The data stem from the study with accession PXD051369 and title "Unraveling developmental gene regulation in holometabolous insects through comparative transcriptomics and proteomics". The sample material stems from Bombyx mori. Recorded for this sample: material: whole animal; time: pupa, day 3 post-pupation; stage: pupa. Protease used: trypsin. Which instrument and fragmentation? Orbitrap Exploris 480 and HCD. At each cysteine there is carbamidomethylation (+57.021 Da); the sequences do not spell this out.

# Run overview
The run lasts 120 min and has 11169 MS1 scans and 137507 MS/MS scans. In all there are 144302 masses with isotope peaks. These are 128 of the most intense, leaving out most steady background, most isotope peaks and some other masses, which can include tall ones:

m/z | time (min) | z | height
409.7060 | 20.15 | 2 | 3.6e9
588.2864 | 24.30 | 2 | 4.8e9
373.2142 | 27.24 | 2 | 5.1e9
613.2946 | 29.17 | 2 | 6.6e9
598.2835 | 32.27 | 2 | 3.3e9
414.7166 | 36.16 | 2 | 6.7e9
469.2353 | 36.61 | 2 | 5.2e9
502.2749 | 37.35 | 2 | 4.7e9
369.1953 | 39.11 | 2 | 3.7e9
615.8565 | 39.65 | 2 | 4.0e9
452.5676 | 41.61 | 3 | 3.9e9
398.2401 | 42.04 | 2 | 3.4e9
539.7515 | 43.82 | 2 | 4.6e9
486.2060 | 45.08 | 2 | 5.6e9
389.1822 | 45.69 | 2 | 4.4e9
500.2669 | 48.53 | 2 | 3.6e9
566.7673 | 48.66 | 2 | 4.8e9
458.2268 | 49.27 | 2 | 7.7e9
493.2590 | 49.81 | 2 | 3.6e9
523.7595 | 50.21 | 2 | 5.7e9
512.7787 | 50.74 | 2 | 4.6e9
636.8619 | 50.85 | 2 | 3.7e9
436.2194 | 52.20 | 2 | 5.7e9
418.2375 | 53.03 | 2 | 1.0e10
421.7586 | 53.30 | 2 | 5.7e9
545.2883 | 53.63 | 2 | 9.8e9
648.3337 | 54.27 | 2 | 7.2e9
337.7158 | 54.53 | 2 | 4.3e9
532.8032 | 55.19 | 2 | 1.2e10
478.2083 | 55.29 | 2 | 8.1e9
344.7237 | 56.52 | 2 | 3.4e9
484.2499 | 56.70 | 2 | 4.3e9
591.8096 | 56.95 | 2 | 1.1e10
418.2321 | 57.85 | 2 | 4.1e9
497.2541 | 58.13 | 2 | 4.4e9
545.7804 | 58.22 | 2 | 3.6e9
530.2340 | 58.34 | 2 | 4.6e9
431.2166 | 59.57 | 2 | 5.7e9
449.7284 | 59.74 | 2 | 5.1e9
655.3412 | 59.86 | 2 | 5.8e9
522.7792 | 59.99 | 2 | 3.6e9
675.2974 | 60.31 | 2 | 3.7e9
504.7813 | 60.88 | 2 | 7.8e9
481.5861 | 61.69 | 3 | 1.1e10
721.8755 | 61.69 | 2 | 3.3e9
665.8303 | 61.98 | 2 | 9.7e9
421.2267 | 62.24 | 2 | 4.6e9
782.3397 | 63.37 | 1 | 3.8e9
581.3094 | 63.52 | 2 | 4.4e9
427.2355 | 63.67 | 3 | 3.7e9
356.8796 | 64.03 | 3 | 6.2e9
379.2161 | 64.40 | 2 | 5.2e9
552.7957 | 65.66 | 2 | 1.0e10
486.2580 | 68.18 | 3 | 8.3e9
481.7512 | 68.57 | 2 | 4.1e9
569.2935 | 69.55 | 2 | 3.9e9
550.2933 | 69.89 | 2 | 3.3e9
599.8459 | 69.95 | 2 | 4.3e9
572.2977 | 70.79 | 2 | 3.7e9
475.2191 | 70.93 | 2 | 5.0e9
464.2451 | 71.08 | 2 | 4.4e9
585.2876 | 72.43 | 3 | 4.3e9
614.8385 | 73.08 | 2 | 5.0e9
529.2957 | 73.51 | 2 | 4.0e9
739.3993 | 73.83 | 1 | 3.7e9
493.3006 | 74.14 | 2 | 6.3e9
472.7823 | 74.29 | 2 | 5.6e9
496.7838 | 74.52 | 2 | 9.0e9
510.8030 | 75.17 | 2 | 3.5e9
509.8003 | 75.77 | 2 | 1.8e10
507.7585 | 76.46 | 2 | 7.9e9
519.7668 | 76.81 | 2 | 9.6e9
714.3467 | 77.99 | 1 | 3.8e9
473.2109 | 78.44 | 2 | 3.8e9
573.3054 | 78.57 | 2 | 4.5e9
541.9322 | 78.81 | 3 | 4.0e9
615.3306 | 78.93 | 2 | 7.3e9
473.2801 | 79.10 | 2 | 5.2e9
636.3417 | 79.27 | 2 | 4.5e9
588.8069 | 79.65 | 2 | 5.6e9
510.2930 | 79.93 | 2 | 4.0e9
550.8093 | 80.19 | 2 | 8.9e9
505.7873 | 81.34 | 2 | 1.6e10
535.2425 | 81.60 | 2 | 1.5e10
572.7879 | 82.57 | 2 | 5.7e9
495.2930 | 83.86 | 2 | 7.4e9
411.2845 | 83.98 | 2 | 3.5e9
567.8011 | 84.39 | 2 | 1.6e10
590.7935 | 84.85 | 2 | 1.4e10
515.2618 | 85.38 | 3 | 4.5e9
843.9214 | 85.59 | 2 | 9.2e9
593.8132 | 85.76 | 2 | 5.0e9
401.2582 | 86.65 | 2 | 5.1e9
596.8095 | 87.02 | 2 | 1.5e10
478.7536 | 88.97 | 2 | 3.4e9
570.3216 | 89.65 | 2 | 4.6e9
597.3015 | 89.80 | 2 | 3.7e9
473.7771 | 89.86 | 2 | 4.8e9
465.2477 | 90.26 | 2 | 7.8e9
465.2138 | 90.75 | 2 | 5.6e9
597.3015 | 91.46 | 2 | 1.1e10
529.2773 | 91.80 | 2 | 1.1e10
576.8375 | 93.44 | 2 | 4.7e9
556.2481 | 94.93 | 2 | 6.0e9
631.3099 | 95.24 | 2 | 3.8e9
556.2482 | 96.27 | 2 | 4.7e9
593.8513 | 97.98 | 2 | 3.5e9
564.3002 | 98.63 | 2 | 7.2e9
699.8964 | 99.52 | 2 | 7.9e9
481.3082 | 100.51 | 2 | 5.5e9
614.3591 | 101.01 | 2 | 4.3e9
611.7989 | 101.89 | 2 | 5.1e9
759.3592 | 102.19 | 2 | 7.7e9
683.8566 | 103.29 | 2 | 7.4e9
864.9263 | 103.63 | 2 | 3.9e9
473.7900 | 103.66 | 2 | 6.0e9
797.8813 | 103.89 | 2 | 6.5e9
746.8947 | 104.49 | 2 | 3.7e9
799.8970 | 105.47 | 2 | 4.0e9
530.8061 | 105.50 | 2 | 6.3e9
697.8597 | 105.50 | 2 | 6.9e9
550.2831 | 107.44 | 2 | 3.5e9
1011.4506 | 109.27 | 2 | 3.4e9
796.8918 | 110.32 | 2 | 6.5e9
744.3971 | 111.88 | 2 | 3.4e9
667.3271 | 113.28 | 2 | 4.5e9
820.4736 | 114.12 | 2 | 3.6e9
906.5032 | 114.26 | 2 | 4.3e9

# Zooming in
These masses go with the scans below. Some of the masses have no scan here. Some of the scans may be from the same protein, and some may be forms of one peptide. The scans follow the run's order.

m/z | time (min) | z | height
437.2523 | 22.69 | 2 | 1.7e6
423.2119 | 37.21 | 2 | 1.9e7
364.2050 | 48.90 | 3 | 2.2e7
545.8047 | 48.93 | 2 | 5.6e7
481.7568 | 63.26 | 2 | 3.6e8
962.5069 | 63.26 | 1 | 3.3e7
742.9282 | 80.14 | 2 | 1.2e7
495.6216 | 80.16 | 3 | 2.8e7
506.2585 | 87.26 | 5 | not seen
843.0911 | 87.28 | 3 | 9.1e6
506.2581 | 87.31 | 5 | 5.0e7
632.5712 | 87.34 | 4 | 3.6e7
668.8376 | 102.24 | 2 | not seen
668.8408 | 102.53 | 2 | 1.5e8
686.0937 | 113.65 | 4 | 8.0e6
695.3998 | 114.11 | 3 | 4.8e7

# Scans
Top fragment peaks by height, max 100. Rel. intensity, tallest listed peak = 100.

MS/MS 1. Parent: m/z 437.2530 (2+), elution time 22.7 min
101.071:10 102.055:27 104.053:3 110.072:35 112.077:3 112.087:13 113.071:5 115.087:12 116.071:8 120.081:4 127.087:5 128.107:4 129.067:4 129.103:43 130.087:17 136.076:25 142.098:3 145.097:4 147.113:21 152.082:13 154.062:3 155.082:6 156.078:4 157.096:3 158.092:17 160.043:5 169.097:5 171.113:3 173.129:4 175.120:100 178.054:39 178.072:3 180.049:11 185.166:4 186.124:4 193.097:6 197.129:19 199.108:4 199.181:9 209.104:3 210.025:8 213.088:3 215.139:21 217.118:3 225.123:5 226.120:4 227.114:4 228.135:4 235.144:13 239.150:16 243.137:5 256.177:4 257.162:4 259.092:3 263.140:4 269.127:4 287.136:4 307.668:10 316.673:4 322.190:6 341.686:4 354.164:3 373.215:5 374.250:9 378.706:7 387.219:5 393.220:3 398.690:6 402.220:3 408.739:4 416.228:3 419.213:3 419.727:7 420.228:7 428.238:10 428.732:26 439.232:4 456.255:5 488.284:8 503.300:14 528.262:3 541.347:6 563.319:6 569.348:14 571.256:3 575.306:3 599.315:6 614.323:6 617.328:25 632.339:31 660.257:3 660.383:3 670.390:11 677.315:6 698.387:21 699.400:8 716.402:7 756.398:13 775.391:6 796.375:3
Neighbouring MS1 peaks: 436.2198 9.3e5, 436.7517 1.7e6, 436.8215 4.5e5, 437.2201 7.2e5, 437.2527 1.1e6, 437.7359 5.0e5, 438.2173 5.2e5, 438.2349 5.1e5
Best match: VREALER as its M+1 isotope
Confidence: 99%
Fragment annotation:
ion	m/z
immonium E	102.055
immonium R-NH3	112.087
y1-NH3	158.092
y1	175.120
b2-NH3	239.150
b2	256.177
y2-NH3	287.136
y6-NH3 2+	378.706
y6 2+	387.219
prec-NH3 2+	428.238
b4-NH3	439.232
b4	456.255
y4	488.284
a5	541.347
b5	569.348
y5-H2O	599.315
y5	617.328
a6	670.390
b6	698.387
y6-NH3	756.398

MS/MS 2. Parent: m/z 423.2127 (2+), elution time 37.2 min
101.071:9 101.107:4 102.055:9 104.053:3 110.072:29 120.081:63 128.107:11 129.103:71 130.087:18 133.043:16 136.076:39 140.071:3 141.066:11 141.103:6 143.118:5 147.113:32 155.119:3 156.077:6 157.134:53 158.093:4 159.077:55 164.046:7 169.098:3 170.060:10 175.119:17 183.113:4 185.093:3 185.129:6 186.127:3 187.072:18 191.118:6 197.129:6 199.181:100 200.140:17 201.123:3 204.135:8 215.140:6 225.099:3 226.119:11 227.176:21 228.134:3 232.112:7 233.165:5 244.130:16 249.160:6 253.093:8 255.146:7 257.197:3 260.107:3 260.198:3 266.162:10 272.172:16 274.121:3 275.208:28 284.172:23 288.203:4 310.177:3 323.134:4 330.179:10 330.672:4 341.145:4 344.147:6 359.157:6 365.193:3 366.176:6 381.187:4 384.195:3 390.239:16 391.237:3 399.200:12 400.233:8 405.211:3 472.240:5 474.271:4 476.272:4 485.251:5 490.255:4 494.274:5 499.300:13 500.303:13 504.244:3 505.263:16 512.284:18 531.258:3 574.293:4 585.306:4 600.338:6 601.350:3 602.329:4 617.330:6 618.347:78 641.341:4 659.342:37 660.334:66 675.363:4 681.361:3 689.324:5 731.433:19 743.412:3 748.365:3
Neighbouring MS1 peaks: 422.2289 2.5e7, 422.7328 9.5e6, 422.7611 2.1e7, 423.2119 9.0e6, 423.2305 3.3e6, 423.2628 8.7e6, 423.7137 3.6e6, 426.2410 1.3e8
Best match: DAFLDHK
Confidence: 99%
Fragment annotation:
ion	m/z
immonium K	101.107
immonium H	110.072
immonium F	120.081
y1-H2O	129.103
y1-NH3	130.087
y1	147.113
a2	159.077
b2	187.072
y2-H2O	266.162
y2	284.172
y5 2+	330.179
int(LDH)	366.176
y3-H2O	381.187
y3	399.200
y4-H2O	494.274
y4	512.284
y5-H2O	641.341

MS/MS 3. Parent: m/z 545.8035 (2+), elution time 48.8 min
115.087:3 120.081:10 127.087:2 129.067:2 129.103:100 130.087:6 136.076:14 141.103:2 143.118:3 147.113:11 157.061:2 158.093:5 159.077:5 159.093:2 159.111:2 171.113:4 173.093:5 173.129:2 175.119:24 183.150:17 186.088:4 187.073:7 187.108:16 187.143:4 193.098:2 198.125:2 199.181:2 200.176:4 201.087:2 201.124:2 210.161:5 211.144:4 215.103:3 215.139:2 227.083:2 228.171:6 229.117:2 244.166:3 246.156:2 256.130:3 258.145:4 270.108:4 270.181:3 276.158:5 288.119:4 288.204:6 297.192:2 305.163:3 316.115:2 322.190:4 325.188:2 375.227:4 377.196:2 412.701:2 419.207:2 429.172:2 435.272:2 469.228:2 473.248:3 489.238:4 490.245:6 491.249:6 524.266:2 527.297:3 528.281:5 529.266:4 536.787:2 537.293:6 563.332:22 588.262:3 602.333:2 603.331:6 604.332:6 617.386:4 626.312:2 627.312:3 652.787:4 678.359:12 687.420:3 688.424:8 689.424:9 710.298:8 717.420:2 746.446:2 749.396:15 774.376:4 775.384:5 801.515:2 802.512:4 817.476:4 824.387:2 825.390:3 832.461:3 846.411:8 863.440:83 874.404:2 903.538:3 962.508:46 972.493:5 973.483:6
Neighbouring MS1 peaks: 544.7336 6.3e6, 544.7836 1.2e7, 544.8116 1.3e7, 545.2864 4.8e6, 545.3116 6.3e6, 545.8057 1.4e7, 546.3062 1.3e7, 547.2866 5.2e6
Best match: KVNADQLFR
Confidence: 99%
Fragment annotation:
ion	m/z
immonium F	120.081
y1-NH3	158.093
y1	175.119
b4-H2O 2+	198.125
a2	200.176
b2-H2O	210.161
b2-NH3	211.144
b2	228.171
b5-NH3 2+	256.130
y2-NH3	305.163
y2	322.190
b3-NH3	325.188
int(NADQ)	429.172
y3	435.272
y8-NH3 2+	473.248
b5	528.281
prec-NH3 2+	537.293
y4	563.332
y5	678.359
y6	749.396
y7-NH3	846.411
y7	863.440
y8	962.508

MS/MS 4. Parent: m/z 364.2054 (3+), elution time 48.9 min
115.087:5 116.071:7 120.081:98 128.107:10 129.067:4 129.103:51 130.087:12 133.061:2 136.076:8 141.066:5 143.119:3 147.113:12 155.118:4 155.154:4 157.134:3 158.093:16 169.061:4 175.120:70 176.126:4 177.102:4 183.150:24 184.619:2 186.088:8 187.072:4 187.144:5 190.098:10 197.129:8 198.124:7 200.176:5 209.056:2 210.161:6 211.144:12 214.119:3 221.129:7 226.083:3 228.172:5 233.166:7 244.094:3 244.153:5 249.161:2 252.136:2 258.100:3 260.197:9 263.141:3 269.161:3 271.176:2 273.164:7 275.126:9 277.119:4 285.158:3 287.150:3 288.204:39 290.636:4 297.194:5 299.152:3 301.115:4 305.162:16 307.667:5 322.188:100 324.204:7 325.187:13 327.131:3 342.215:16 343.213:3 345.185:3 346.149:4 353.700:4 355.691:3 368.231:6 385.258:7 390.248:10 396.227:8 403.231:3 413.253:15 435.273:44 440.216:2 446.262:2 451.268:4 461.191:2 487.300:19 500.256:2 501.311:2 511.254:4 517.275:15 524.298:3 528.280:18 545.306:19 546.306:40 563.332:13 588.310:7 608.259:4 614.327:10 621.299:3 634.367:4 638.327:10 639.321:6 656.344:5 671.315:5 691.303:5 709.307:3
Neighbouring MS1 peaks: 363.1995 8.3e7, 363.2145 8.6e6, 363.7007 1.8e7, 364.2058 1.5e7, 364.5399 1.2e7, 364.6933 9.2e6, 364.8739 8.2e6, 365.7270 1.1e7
The same neutral mass as scan 3, at another charge and at about the same time. Shared peaks include scan 3's b2, b5, y1, y2, y3 and y4.
Best match: KVNADQLFR
Confidence: 99%
Fragment annotation:
ion	m/z
immonium F	120.081
y1-NH3	158.093
y1	175.120
int(NA)	186.088
int(AD)	187.072
b4-H2O 2+	198.124
a2	200.176
b2-H2O	210.161
b2-NH3	211.144
int(VN)	214.119
b2	228.172
int(DQ)	244.094
int(VNA)	285.158
int(NAD)	301.115
y2-NH3	305.162
y2	322.188
b3-H2O	324.204
b3-NH3	325.187
b3	342.215
a4	385.258
b4-NH3	396.227
b4	413.253
y3	435.273
b5-NH3	511.254
b5	528.280
y4-NH3	546.306
y4	563.332
b6-H2O	638.327
b6	656.344
Another precursor seems to contribute: HHEGFTLFPSKR (4+, m/z 364.69): b2 275.126, y3 390.248, b4 461.191, y4 487.300, b5 608.259, y5 634.367, b6 709.307

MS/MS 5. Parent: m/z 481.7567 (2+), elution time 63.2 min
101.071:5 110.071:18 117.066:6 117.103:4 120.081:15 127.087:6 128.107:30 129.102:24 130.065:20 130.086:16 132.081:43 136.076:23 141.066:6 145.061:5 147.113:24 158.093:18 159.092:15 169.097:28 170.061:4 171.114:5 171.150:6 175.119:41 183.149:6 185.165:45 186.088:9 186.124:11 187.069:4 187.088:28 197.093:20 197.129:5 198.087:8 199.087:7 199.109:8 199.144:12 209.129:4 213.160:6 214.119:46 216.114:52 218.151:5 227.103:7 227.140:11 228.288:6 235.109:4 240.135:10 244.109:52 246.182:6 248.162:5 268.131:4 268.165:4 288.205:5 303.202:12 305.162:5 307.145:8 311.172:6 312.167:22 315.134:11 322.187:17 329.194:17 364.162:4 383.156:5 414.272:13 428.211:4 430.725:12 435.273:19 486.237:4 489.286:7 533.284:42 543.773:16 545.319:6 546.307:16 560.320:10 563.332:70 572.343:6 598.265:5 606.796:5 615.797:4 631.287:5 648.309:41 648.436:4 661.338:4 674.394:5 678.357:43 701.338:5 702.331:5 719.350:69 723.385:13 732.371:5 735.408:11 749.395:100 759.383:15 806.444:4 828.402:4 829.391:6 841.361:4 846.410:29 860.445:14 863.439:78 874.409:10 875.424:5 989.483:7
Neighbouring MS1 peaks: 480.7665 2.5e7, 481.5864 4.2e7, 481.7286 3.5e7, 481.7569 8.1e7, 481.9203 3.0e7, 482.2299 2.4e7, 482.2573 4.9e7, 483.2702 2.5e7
Against scan 3, this peptide measures about 128.09 Da lighter. Shared peaks include scan 3's y1, y2, y3, y4, y5, y6 and y7.
Best match: VNADQLFR
Confidence: 99%
Fragment annotation:
ion	m/z
immonium Q	101.071
immonium F	120.081
y1-NH3	158.093
y1	175.119
a2	186.124
b2-NH3	197.093
b2	214.119
b3-NH3	268.131
y2-NH3	305.162
y2	322.187
b4-NH3	383.156
y3	435.273
y4-H2O	545.319
y4-NH3	546.307
y4	563.332
y5-NH3	661.338
y5	678.357
y6-NH3	732.371
y6	749.395
y7-NH3	846.410
y7	863.439
Another precursor seems to contribute: VIGSPEHYAWGVK (3+, m/z 481.59): y1 147.113, b2 213.160, y2 246.182, y3 303.202, y4 489.286, y5 560.320, y6 723.385, y7 860.445, y8 989.483

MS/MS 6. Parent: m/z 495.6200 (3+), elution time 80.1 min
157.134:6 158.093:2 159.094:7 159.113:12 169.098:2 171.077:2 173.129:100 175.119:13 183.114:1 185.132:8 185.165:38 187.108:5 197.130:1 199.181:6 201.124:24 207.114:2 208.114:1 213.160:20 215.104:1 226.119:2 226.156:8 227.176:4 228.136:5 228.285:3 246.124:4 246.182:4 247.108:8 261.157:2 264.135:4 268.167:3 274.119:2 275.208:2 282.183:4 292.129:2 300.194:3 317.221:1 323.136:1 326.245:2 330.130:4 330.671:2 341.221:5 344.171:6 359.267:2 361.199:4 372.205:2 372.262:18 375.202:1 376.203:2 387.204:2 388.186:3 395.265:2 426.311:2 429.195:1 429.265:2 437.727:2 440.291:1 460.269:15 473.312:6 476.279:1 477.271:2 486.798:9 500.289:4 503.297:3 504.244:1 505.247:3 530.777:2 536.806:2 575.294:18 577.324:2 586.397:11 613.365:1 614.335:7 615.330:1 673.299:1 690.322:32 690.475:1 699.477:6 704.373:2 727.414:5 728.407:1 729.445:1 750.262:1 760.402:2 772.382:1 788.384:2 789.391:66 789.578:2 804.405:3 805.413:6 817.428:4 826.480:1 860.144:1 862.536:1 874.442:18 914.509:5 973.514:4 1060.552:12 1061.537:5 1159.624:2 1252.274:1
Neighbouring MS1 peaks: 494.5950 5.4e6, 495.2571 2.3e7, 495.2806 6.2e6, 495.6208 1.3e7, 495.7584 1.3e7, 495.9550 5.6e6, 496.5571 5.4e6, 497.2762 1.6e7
Best match: VLIVSVGGSWDPKK
Confidence: 99%
Fragment annotation:
ion	m/z
immonium W	159.094
a2	185.165
b2	213.160
y2	275.208
int(IVS-H2O)	282.183
int(IVS)	300.194
b3	326.245
y3	372.262
y8 2+	437.727
y10 2+	530.777
y6	760.402
y7	817.428
y8	874.442
y9	973.514
y10	1060.552
y11	1159.624

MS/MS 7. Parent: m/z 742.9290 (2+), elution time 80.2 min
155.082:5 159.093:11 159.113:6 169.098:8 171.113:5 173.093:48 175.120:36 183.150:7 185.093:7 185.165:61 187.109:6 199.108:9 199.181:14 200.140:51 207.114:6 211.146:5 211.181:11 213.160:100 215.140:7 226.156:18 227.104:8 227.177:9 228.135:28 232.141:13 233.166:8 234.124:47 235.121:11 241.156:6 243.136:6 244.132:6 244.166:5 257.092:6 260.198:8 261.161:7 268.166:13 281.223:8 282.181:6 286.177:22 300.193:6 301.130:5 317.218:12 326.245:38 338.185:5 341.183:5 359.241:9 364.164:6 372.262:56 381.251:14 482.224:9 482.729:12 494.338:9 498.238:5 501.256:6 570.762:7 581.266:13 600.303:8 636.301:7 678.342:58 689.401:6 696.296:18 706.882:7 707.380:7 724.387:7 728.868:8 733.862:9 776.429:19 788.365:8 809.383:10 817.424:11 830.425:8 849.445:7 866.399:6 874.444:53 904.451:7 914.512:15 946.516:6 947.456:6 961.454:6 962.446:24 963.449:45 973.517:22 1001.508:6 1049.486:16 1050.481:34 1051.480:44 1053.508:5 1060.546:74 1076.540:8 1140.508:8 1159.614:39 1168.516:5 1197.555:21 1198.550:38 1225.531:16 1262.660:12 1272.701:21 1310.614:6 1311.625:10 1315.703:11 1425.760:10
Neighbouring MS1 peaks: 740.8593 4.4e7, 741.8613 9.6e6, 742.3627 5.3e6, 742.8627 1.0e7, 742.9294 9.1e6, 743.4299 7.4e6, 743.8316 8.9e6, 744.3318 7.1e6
The same neutral mass as scan 6, in a different charge state and at about the same time. Shared peaks include scan 6's b2, b3, y3, y7, y8, y9, y10 and y11.
Best match: VLIVSVGGSWDPKK
Confidence: 98%
Fragment annotation:
ion	m/z
immonium W	159.093
a2	185.165
b2	213.160
int(SVG)	244.132
int(VSV-H2O)	268.166
int(IVS-H2O)	282.181
int(VSV)	286.177
int(IVS)	300.193
b3	326.245
int(DPK)	341.183
y3	372.262
b5-H2O	494.338
y7	817.424
y8	874.444
y9	973.517
y10	1060.546
y11	1159.614
y12	1272.701

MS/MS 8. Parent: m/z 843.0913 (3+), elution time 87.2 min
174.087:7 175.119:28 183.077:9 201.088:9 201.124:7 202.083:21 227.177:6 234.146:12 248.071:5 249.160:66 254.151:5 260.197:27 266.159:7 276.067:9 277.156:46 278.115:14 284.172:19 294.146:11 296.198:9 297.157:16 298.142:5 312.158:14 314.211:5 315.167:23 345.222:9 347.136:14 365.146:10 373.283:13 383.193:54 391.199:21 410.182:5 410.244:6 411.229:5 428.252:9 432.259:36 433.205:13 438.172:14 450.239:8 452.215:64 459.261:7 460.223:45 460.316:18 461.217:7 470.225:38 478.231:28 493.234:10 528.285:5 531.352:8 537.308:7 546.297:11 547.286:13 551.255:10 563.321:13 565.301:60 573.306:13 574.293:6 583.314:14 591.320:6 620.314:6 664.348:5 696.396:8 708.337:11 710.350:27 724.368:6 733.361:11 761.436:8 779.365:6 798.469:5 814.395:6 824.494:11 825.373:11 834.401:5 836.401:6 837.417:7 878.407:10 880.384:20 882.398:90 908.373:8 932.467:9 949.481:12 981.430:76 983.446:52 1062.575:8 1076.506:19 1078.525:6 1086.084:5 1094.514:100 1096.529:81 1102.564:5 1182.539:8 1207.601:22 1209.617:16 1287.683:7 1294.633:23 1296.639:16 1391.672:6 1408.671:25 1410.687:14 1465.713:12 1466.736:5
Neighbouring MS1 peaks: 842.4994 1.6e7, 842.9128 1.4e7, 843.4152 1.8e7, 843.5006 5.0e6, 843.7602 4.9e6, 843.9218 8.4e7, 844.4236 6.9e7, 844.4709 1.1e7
Best match: DNAHLLDGLLPEHEKDAFLDHK
Confidence: 90%
Fragment annotation:
ion	m/z
a2	202.083
y2	284.172
b8-NH3 2+	410.182
b4	438.172
b5	551.255
y10 2+	620.314
b6	664.348
y12-H2O 2+	724.368
y12 2+	733.361
b7	779.365
b8	836.401
prec-NH3 3+	837.417
y16 2+	932.467
b9	949.481
b10	1062.575
y9	1102.564
b13-NH3	1408.671
y12	1465.713
Another precursor seems to contribute: LYNSILTGDYDSAVR (2+, m/z 843.92): y1 175.119, b2 277.156, b3 391.199, y4 432.259, b4 478.231, y5 547.286, b5 591.320, y6 710.350, y7 825.373, y8 882.398, y9 983.446, y10 1096.529, y11 1209.617, y13 1410.687

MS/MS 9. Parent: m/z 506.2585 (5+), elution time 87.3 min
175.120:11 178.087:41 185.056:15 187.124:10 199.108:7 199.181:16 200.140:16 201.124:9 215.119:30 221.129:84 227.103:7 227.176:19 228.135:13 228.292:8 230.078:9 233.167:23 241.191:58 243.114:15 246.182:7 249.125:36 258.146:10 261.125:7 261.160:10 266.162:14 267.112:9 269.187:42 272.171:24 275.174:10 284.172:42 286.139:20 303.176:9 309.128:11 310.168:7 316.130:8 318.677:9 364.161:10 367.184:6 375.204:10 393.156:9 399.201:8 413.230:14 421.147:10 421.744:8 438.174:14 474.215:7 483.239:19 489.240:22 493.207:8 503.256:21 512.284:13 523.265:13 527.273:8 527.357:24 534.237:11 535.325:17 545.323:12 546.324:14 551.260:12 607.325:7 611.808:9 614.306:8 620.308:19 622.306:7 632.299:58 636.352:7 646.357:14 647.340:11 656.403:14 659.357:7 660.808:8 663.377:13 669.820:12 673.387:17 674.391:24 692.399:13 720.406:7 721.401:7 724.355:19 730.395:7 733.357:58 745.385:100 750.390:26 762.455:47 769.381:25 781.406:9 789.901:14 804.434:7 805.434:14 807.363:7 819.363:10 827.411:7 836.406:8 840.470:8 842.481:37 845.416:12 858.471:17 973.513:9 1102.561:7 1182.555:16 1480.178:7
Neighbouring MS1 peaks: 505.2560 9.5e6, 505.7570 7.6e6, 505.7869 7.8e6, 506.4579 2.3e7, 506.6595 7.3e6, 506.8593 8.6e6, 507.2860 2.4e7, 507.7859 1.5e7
Same neutral mass as scan 8, in a different charge state and at about the same time. Shared peaks include that scan's b4, b5, b8, y2, y9, y10 2+ and y12 2+.
Best match: DNAHLLDGLLPEHEKDAFLDHK
Confidence: 99%
Fragment annotation:
ion	m/z
b2	230.078
y2-H2O	266.162
y2	284.172
int(LDG)	286.139
int(PEH)	364.161
y3	399.201
b4-NH3	421.147
b4	438.174
y12 3+	489.240
int(PEHE)	493.207
y4	512.284
b10-NH3 2+	523.265
b5-NH3	534.237
b5	551.260
y10 2+	620.308
y5	659.357
y12-H2O 2+	724.355
y6	730.395
y12 2+	733.357
b14-NH3 2+	769.381
y13 2+	789.901
b8-NH3	819.363
y7-H2O	827.411
b8	836.406
y7	845.416
y8	973.513
y9	1102.561
b21-NH3 2+	1182.555

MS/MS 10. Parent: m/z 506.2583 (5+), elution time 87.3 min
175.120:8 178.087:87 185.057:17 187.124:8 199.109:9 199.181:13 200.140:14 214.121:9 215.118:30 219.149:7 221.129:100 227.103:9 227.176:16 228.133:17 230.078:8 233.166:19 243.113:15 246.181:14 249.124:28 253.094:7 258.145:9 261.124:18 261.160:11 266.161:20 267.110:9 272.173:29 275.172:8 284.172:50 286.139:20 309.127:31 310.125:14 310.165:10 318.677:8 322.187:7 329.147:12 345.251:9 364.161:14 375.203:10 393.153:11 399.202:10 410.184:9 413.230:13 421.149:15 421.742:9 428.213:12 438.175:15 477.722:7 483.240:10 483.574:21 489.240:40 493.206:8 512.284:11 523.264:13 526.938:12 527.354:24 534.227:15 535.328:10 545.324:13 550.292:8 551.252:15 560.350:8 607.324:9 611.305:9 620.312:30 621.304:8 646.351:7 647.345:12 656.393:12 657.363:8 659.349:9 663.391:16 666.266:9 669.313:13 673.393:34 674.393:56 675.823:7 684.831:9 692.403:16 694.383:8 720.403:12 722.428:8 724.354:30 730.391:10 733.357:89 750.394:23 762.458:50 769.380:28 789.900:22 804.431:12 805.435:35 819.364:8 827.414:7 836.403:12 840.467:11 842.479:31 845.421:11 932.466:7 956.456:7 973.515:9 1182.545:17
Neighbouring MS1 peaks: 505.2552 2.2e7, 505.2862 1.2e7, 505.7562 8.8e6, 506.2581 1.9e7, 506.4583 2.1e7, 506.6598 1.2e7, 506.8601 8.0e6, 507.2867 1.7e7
The same precursor as scan 9 and at about the same time. The peaks in common include that scan's y5, y6, y7, y8, y10 2+, y12 2+, y12 3+ and y13 2+.
Best match: DNAHLLDGLLPEHEKDAFLDHK
Confidence: 99%
Fragment annotation:
ion	m/z
b2	230.078
y2-H2O	266.161
y2	284.172
int(LDG)	286.139
int(AHL)	322.187
int(PEH)	364.161
y3	399.202
b8-NH3 2+	410.184
b4-NH3	421.149
b4	438.175
y12 3+	489.240
int(PEHE)	493.206
y4	512.284
b10-NH3 2+	523.264
y13 3+	526.938
b5-NH3	534.227
b5	551.252
y10-H2O 2+	611.305
y10 2+	620.312
int(PEHEK)	621.304
y5	659.349
y11-H2O 2+	675.823
y11 2+	684.831
y12-H2O 2+	724.354
y6	730.391
y12 2+	733.357
b14-NH3 2+	769.380
y13 2+	789.900
b8-NH3	819.364
y7-H2O	827.414
b8	836.403
y7	845.421
y16 2+	932.466
y8	973.515

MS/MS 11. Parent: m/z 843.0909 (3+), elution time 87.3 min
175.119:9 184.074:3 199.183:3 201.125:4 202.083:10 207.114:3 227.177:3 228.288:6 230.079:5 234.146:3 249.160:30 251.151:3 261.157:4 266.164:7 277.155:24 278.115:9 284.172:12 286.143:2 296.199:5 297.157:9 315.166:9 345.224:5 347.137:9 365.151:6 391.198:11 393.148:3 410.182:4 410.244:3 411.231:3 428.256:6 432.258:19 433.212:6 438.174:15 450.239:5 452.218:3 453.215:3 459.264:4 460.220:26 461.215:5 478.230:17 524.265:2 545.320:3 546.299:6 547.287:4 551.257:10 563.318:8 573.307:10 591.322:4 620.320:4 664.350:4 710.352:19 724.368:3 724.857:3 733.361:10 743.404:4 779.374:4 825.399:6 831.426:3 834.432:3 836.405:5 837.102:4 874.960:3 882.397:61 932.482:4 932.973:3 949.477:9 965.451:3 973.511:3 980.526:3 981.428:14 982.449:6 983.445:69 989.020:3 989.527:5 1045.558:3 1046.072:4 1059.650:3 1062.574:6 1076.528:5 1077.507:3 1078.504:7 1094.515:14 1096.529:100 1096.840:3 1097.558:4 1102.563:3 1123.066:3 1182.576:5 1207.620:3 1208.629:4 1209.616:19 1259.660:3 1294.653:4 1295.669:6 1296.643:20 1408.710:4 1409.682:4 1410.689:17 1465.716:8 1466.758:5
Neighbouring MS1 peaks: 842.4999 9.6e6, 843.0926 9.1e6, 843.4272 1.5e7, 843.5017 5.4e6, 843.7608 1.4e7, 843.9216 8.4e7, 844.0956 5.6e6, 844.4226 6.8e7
Same precursor as scan 8 and at about the same time. Recurring here: scan 8's b9, b10, y2, y9, y10 2+, y12, y12 2+ and y16 2+.
Best match: DNAHLLDGLLPEHEKDAFLDHK
Confidence: 99%
Fragment annotation:
ion	m/z
a2	202.083
b2	230.079
y2-H2O	266.164
y2	284.172
b8-NH3 2+	410.182
b4	438.174
b5	551.257
y10 2+	620.320
b6	664.350
y12-H2O 2+	724.368
y12-NH3 2+	724.857
y12 2+	733.361
b7	779.374
b8	836.405
prec-H2O 3+	837.102
y15 2+	874.960
y16 2+	932.482
b9	949.477
y8	973.511
y17 2+	989.020
y17 2+ iso1	989.527
y18 2+	1045.558
b10	1062.574
y9	1102.563
b21-NH3 2+	1182.576
b13-NH3	1408.710
y12	1465.716
Another precursor seems to contribute: LYNSILTGDYDSAVR (2+, m/z 843.92): y1 175.119, b2 277.155, b3 391.198, y4 432.258, b4 478.230, y5 547.287, b5 591.322, y6 710.352, y8 882.397, y9 983.445, y10 1096.529, y11 1209.616, y13 1410.689

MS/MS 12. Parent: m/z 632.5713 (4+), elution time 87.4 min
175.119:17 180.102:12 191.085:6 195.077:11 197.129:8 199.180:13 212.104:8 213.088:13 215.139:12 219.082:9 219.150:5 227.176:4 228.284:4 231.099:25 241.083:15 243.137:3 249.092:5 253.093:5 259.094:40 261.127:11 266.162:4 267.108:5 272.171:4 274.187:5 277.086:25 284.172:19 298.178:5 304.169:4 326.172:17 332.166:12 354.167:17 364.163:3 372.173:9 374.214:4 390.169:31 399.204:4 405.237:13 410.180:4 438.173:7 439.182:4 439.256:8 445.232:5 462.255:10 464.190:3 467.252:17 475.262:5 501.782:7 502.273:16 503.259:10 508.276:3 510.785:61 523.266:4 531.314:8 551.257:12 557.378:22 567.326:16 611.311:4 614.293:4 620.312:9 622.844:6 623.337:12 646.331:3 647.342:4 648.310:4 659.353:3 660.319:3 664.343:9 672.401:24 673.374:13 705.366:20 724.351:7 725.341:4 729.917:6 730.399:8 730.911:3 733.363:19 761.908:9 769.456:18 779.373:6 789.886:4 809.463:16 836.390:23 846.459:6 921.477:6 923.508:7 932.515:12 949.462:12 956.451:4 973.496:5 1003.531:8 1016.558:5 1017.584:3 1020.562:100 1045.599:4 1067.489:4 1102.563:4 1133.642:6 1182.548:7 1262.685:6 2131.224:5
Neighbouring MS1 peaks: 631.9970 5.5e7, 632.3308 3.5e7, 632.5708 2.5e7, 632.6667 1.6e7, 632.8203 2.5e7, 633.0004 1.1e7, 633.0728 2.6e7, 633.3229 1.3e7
Same neutral mass as scan 9, in a different charge state and at about the same time. The peaks in common include that scan's y3, y5, y6, y8, y9, y10 2+, y12 2+ and y13 2+.
Best match: DNAHLLDGLLPEHEKDAFLDHK
Confidence: 99%
Fragment annotation:
ion	m/z
y2-H2O	266.162
y2	284.172
y3	399.204
b8-NH3 2+	410.180
b4	438.173
b10-NH3 2+	523.266
b5	551.257
y10-H2O 2+	611.311
y10 2+	620.312
b6-H2O	646.331
y5	659.353
b6	664.343
y12-H2O 2+	724.351
y6	730.399
y12 2+	733.363
b7	779.373
y13 2+	789.886
b8	836.390
a9	921.477
b9	949.462
y8	973.496
y9	1102.563
b21-NH3 2+	1182.548
Another precursor seems to contribute: EELLM[+15.9949]EIPNHDALVVR (3+, m/z 632.00): y1 175.119, b2 259.094, y2 274.187, y5 557.378, y6 672.401, y7 809.463, y8 923.508, y9 1020.562, y10 1133.642, y11 1262.685

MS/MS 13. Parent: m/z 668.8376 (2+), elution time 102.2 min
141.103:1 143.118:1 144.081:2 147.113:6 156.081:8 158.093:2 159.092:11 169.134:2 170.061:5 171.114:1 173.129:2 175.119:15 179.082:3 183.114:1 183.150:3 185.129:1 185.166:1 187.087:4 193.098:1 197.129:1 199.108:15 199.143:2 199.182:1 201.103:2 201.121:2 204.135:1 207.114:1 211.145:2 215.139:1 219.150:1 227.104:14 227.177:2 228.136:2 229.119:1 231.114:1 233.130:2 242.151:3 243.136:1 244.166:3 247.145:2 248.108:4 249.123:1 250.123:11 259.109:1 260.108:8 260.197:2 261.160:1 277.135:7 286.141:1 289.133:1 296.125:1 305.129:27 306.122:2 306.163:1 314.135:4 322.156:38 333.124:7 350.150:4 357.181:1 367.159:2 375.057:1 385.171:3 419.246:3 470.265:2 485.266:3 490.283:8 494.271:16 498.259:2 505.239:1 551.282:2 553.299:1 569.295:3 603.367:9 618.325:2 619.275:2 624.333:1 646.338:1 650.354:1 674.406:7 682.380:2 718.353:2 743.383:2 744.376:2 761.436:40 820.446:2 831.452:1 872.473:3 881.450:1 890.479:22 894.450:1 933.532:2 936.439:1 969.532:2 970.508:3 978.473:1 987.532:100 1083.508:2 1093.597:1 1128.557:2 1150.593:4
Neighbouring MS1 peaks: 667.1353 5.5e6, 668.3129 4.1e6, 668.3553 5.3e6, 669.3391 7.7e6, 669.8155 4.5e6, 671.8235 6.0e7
Best match: WYPESALALMR
Confidence: 99%
Fragment annotation:
ion	m/z
y1-NH3	158.093
immonium W	159.092
y1	175.119
int(AL)	185.129
int(PE-CO)	199.108
int(PE)	227.104
y2-NH3	289.133
int(PES-H2O)	296.125
y2	306.163
int(PES)	314.135
a2	322.156
b2	350.150
int(PESA)	385.171
y3	419.246
y9-H2O 2+	485.266
y4	490.283
y9 2+	494.271
int(PESAL)	498.259
int(PESALA)	569.295
y5	603.367
y6	674.406
y7	761.436
y8-H2O	872.473
y8	890.479
y9-H2O	969.532
y9-NH3	970.508
y9	987.532
y10	1150.593

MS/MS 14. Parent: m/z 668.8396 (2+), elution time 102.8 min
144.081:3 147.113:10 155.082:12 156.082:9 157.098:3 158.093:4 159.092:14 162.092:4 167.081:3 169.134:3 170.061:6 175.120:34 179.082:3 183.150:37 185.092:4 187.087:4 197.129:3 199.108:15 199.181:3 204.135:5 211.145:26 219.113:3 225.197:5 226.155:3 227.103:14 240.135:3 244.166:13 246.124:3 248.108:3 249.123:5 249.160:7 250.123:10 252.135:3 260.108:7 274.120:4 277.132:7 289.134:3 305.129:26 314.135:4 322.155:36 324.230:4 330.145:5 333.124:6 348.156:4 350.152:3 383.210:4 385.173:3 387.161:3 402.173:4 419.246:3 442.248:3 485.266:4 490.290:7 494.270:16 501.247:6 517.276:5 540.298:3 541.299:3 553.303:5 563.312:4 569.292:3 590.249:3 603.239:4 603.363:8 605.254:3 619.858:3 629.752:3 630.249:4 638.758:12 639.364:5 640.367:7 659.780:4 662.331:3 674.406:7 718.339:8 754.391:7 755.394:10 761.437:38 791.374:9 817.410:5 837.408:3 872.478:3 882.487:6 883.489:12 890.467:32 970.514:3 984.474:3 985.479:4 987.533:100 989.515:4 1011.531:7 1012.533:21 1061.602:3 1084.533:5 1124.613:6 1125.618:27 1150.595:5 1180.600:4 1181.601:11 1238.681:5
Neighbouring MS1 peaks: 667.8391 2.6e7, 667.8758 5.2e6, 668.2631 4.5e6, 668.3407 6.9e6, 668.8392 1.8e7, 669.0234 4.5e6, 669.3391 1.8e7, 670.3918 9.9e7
Same precursor as scan 13. Shared peaks include scan 13's y1, y3, y5, y6, y7, y9, y9 2+ and y10.
Best match: WYPESALALMR
Confidence: 99%
Fragment annotation:
ion	m/z
y1-NH3	158.093
immonium W	159.092
y1	175.120
y2-NH3	289.134
int(PES)	314.135
a2	322.155
b2	350.152
int(PESA)	385.173
y3	419.246
y9-H2O 2+	485.266
y9 2+	494.270
int(PESALA)	569.292
y5	603.363
y6	674.406
y7	761.437
y9-NH3	970.514
y9	987.533
y10	1150.595

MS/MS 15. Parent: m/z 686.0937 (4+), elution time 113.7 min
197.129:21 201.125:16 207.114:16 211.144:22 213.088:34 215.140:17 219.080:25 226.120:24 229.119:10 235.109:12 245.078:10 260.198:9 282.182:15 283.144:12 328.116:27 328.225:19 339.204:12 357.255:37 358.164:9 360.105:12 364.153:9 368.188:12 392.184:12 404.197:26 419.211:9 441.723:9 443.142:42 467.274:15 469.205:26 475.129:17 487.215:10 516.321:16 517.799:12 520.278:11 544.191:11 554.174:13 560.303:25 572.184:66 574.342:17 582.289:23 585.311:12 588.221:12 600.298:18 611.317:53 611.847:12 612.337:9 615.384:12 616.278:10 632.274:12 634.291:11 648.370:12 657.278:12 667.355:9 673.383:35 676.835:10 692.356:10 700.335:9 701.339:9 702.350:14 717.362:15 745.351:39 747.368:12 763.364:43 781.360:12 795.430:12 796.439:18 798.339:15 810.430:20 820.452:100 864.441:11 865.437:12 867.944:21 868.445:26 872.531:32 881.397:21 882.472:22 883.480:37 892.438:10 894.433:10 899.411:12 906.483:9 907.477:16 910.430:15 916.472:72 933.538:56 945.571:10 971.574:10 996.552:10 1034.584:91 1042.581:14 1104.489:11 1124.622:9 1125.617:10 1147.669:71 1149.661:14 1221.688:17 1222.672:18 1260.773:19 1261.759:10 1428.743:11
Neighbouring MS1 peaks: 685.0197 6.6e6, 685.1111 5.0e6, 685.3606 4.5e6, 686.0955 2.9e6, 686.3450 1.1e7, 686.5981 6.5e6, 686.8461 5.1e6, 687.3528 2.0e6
Best match: ENKDLYFPDDDEILTIFLRPCK
Confidence: 99%
Fragment annotation:
ion	m/z
int(LT-H2O)	197.129
int(DL-CO)	201.125
int(PD)	213.088
int(LT)	215.140
int(DL)	229.119
b4-H2O 2+	235.109
int(DE)	245.078
int(PDD)	328.116
int(ILT)	328.225
int(DEI)	358.164
int(DDE)	360.105
int(DLY)	392.184
y3	404.197
int(PDDD)	443.142
y7 2+	467.274
b4-H2O	469.205
int(DDDE)	475.129
b4	487.215
y8 2+	517.799
int(KDLY)	520.278
y4	560.303
int(PDDDE)	572.184
y9 2+	574.342
b5-H2O	582.289
b5	600.298
y15 3+	611.317
y5	673.383
b6-H2O	745.351
b6	763.364
y13 2+	810.430
y6	820.452
y14 2+	867.944
y14 2+ iso1	868.445
y15-H2O 2+	907.477
b7	910.430
y15 2+	916.472
y7	933.538
y8	1034.584
y9	1147.669

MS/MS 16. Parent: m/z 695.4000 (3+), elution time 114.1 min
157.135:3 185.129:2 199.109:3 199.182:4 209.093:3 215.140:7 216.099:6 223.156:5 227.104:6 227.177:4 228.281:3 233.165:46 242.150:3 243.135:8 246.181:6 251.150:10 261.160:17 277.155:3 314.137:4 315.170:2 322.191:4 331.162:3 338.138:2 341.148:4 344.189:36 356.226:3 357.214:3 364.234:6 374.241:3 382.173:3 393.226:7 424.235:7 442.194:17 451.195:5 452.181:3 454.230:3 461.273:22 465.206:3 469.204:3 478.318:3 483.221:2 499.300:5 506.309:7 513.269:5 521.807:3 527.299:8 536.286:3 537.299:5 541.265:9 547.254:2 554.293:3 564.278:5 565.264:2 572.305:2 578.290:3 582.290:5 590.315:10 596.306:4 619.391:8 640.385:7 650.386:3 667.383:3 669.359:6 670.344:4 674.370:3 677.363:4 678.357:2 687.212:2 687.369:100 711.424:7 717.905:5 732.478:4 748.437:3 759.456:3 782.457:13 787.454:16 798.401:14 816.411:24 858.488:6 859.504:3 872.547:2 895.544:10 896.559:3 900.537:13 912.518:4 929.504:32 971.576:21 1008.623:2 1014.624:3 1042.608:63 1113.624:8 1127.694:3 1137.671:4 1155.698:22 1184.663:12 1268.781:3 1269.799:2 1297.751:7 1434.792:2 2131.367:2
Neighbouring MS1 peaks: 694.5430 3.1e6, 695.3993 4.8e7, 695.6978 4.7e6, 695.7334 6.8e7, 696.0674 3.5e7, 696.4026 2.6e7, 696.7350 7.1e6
Best match: LFYLIHLAAILEPESQVK
Confidence: 99%
Fragment annotation:
ion	m/z
int(LA-CO)	157.135
int(LA)	185.129
int(EP-CO)	199.109
int(LI-CO)	199.182
int(EP-H2O)	209.093
int(LE-CO)	215.140
int(SQ)	216.099
int(IH-CO)	223.156
int(EP)	227.104
int(LI)	227.177
a2	233.165
int(LE)	243.135
y2	246.181
int(IH)	251.150
b2	261.160
int(YL)	277.155
int(PES)	314.137
int(HLA)	322.191
y6 2+	344.189
y3-NH3	357.214
int(LIH)	364.234
y3	374.241
int(HLAA)	393.226
int(PESQ)	442.194
y4	461.273
b9 2+	521.807
int(YLIH)	527.299
int(PESQV)	541.265
y5-H2O	572.305
y5	590.315
b5	650.386
y6-H2O	669.359
y6-NH3	670.344
y6	687.369
y13 2+	717.905
a6	759.456
b6	787.454
y7-H2O	798.401
y7	816.411
a7	872.547
b7	900.537
y16 2+	912.518
y8	929.504
b8	971.576
b9	1042.608
y10	1113.624
a10	1127.694
b10	1155.698
y11	1184.663
b11	1268.781
y12	1297.751
y13	1434.792

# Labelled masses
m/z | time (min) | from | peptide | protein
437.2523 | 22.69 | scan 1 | VREALER as its M+1 isotope | CRAL-TRIO domain-containing protein (A0A8R1WMT8)
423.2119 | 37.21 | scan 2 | DAFLDHK | CRAL-TRIO domain-containing protein (A0A8R1WMT8)
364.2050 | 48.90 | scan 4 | KVNADQLFR | CRAL-TRIO domain-containing protein (A0A8R1WMT8)
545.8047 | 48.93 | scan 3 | KVNADQLFR | CRAL-TRIO domain-containing protein (A0A8R1WMT8)
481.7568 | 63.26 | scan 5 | VNADQLFR | CRAL-TRIO domain-containing protein (A0A8R1WMT8)
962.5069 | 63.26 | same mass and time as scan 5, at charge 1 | VNADQLFR | CRAL-TRIO domain-containing protein (A0A8R1WMT8)
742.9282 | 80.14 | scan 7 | VLIVSVGGSWDPKK | CRAL-TRIO domain-containing protein (A0A8R1WMT8)
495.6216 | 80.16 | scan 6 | VLIVSVGGSWDPKK | CRAL-TRIO domain-containing protein (A0A8R1WMT8)
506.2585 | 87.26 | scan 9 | DNAHLLDGLLPEHEKDAFLDHK | CRAL-TRIO domain-containing protein (A0A8R1WMT8)
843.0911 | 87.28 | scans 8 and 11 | DNAHLLDGLLPEHEKDAFLDHK | CRAL-TRIO domain-containing protein (A0A8R1WMT8)
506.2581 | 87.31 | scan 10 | DNAHLLDGLLPEHEKDAFLDHK | CRAL-TRIO domain-containing protein (A0A8R1WMT8)
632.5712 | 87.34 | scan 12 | DNAHLLDGLLPEHEKDAFLDHK | CRAL-TRIO domain-containing protein (A0A8R1WMT8)
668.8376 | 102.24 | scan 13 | WYPESALALMR | CRAL-TRIO domain-containing protein (A0A8R1WMT8)
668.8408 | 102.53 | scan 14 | WYPESALALMR | CRAL-TRIO domain-containing protein (A0A8R1WMT8)
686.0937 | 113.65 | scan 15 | ENKDLYFPDDDEILTIFLRPCK | CRAL-TRIO domain-containing protein (A0A8R1WMT8)
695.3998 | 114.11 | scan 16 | LFYLIHLAAILEPESQVK | CRAL-TRIO domain-containing protein (A0A8R1WMT8)

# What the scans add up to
- Scans 1, 2, 3, 4, 5, 6, 7, 8, 9, 10, 11, 12, 13, 14, 15 and 16: 9 peptides of CRAL-TRIO domain-containing protein (A0A8R1WMT8). These scans cover residues 33-39, 46-78, 86-107 and 122-161 of its 291 residues.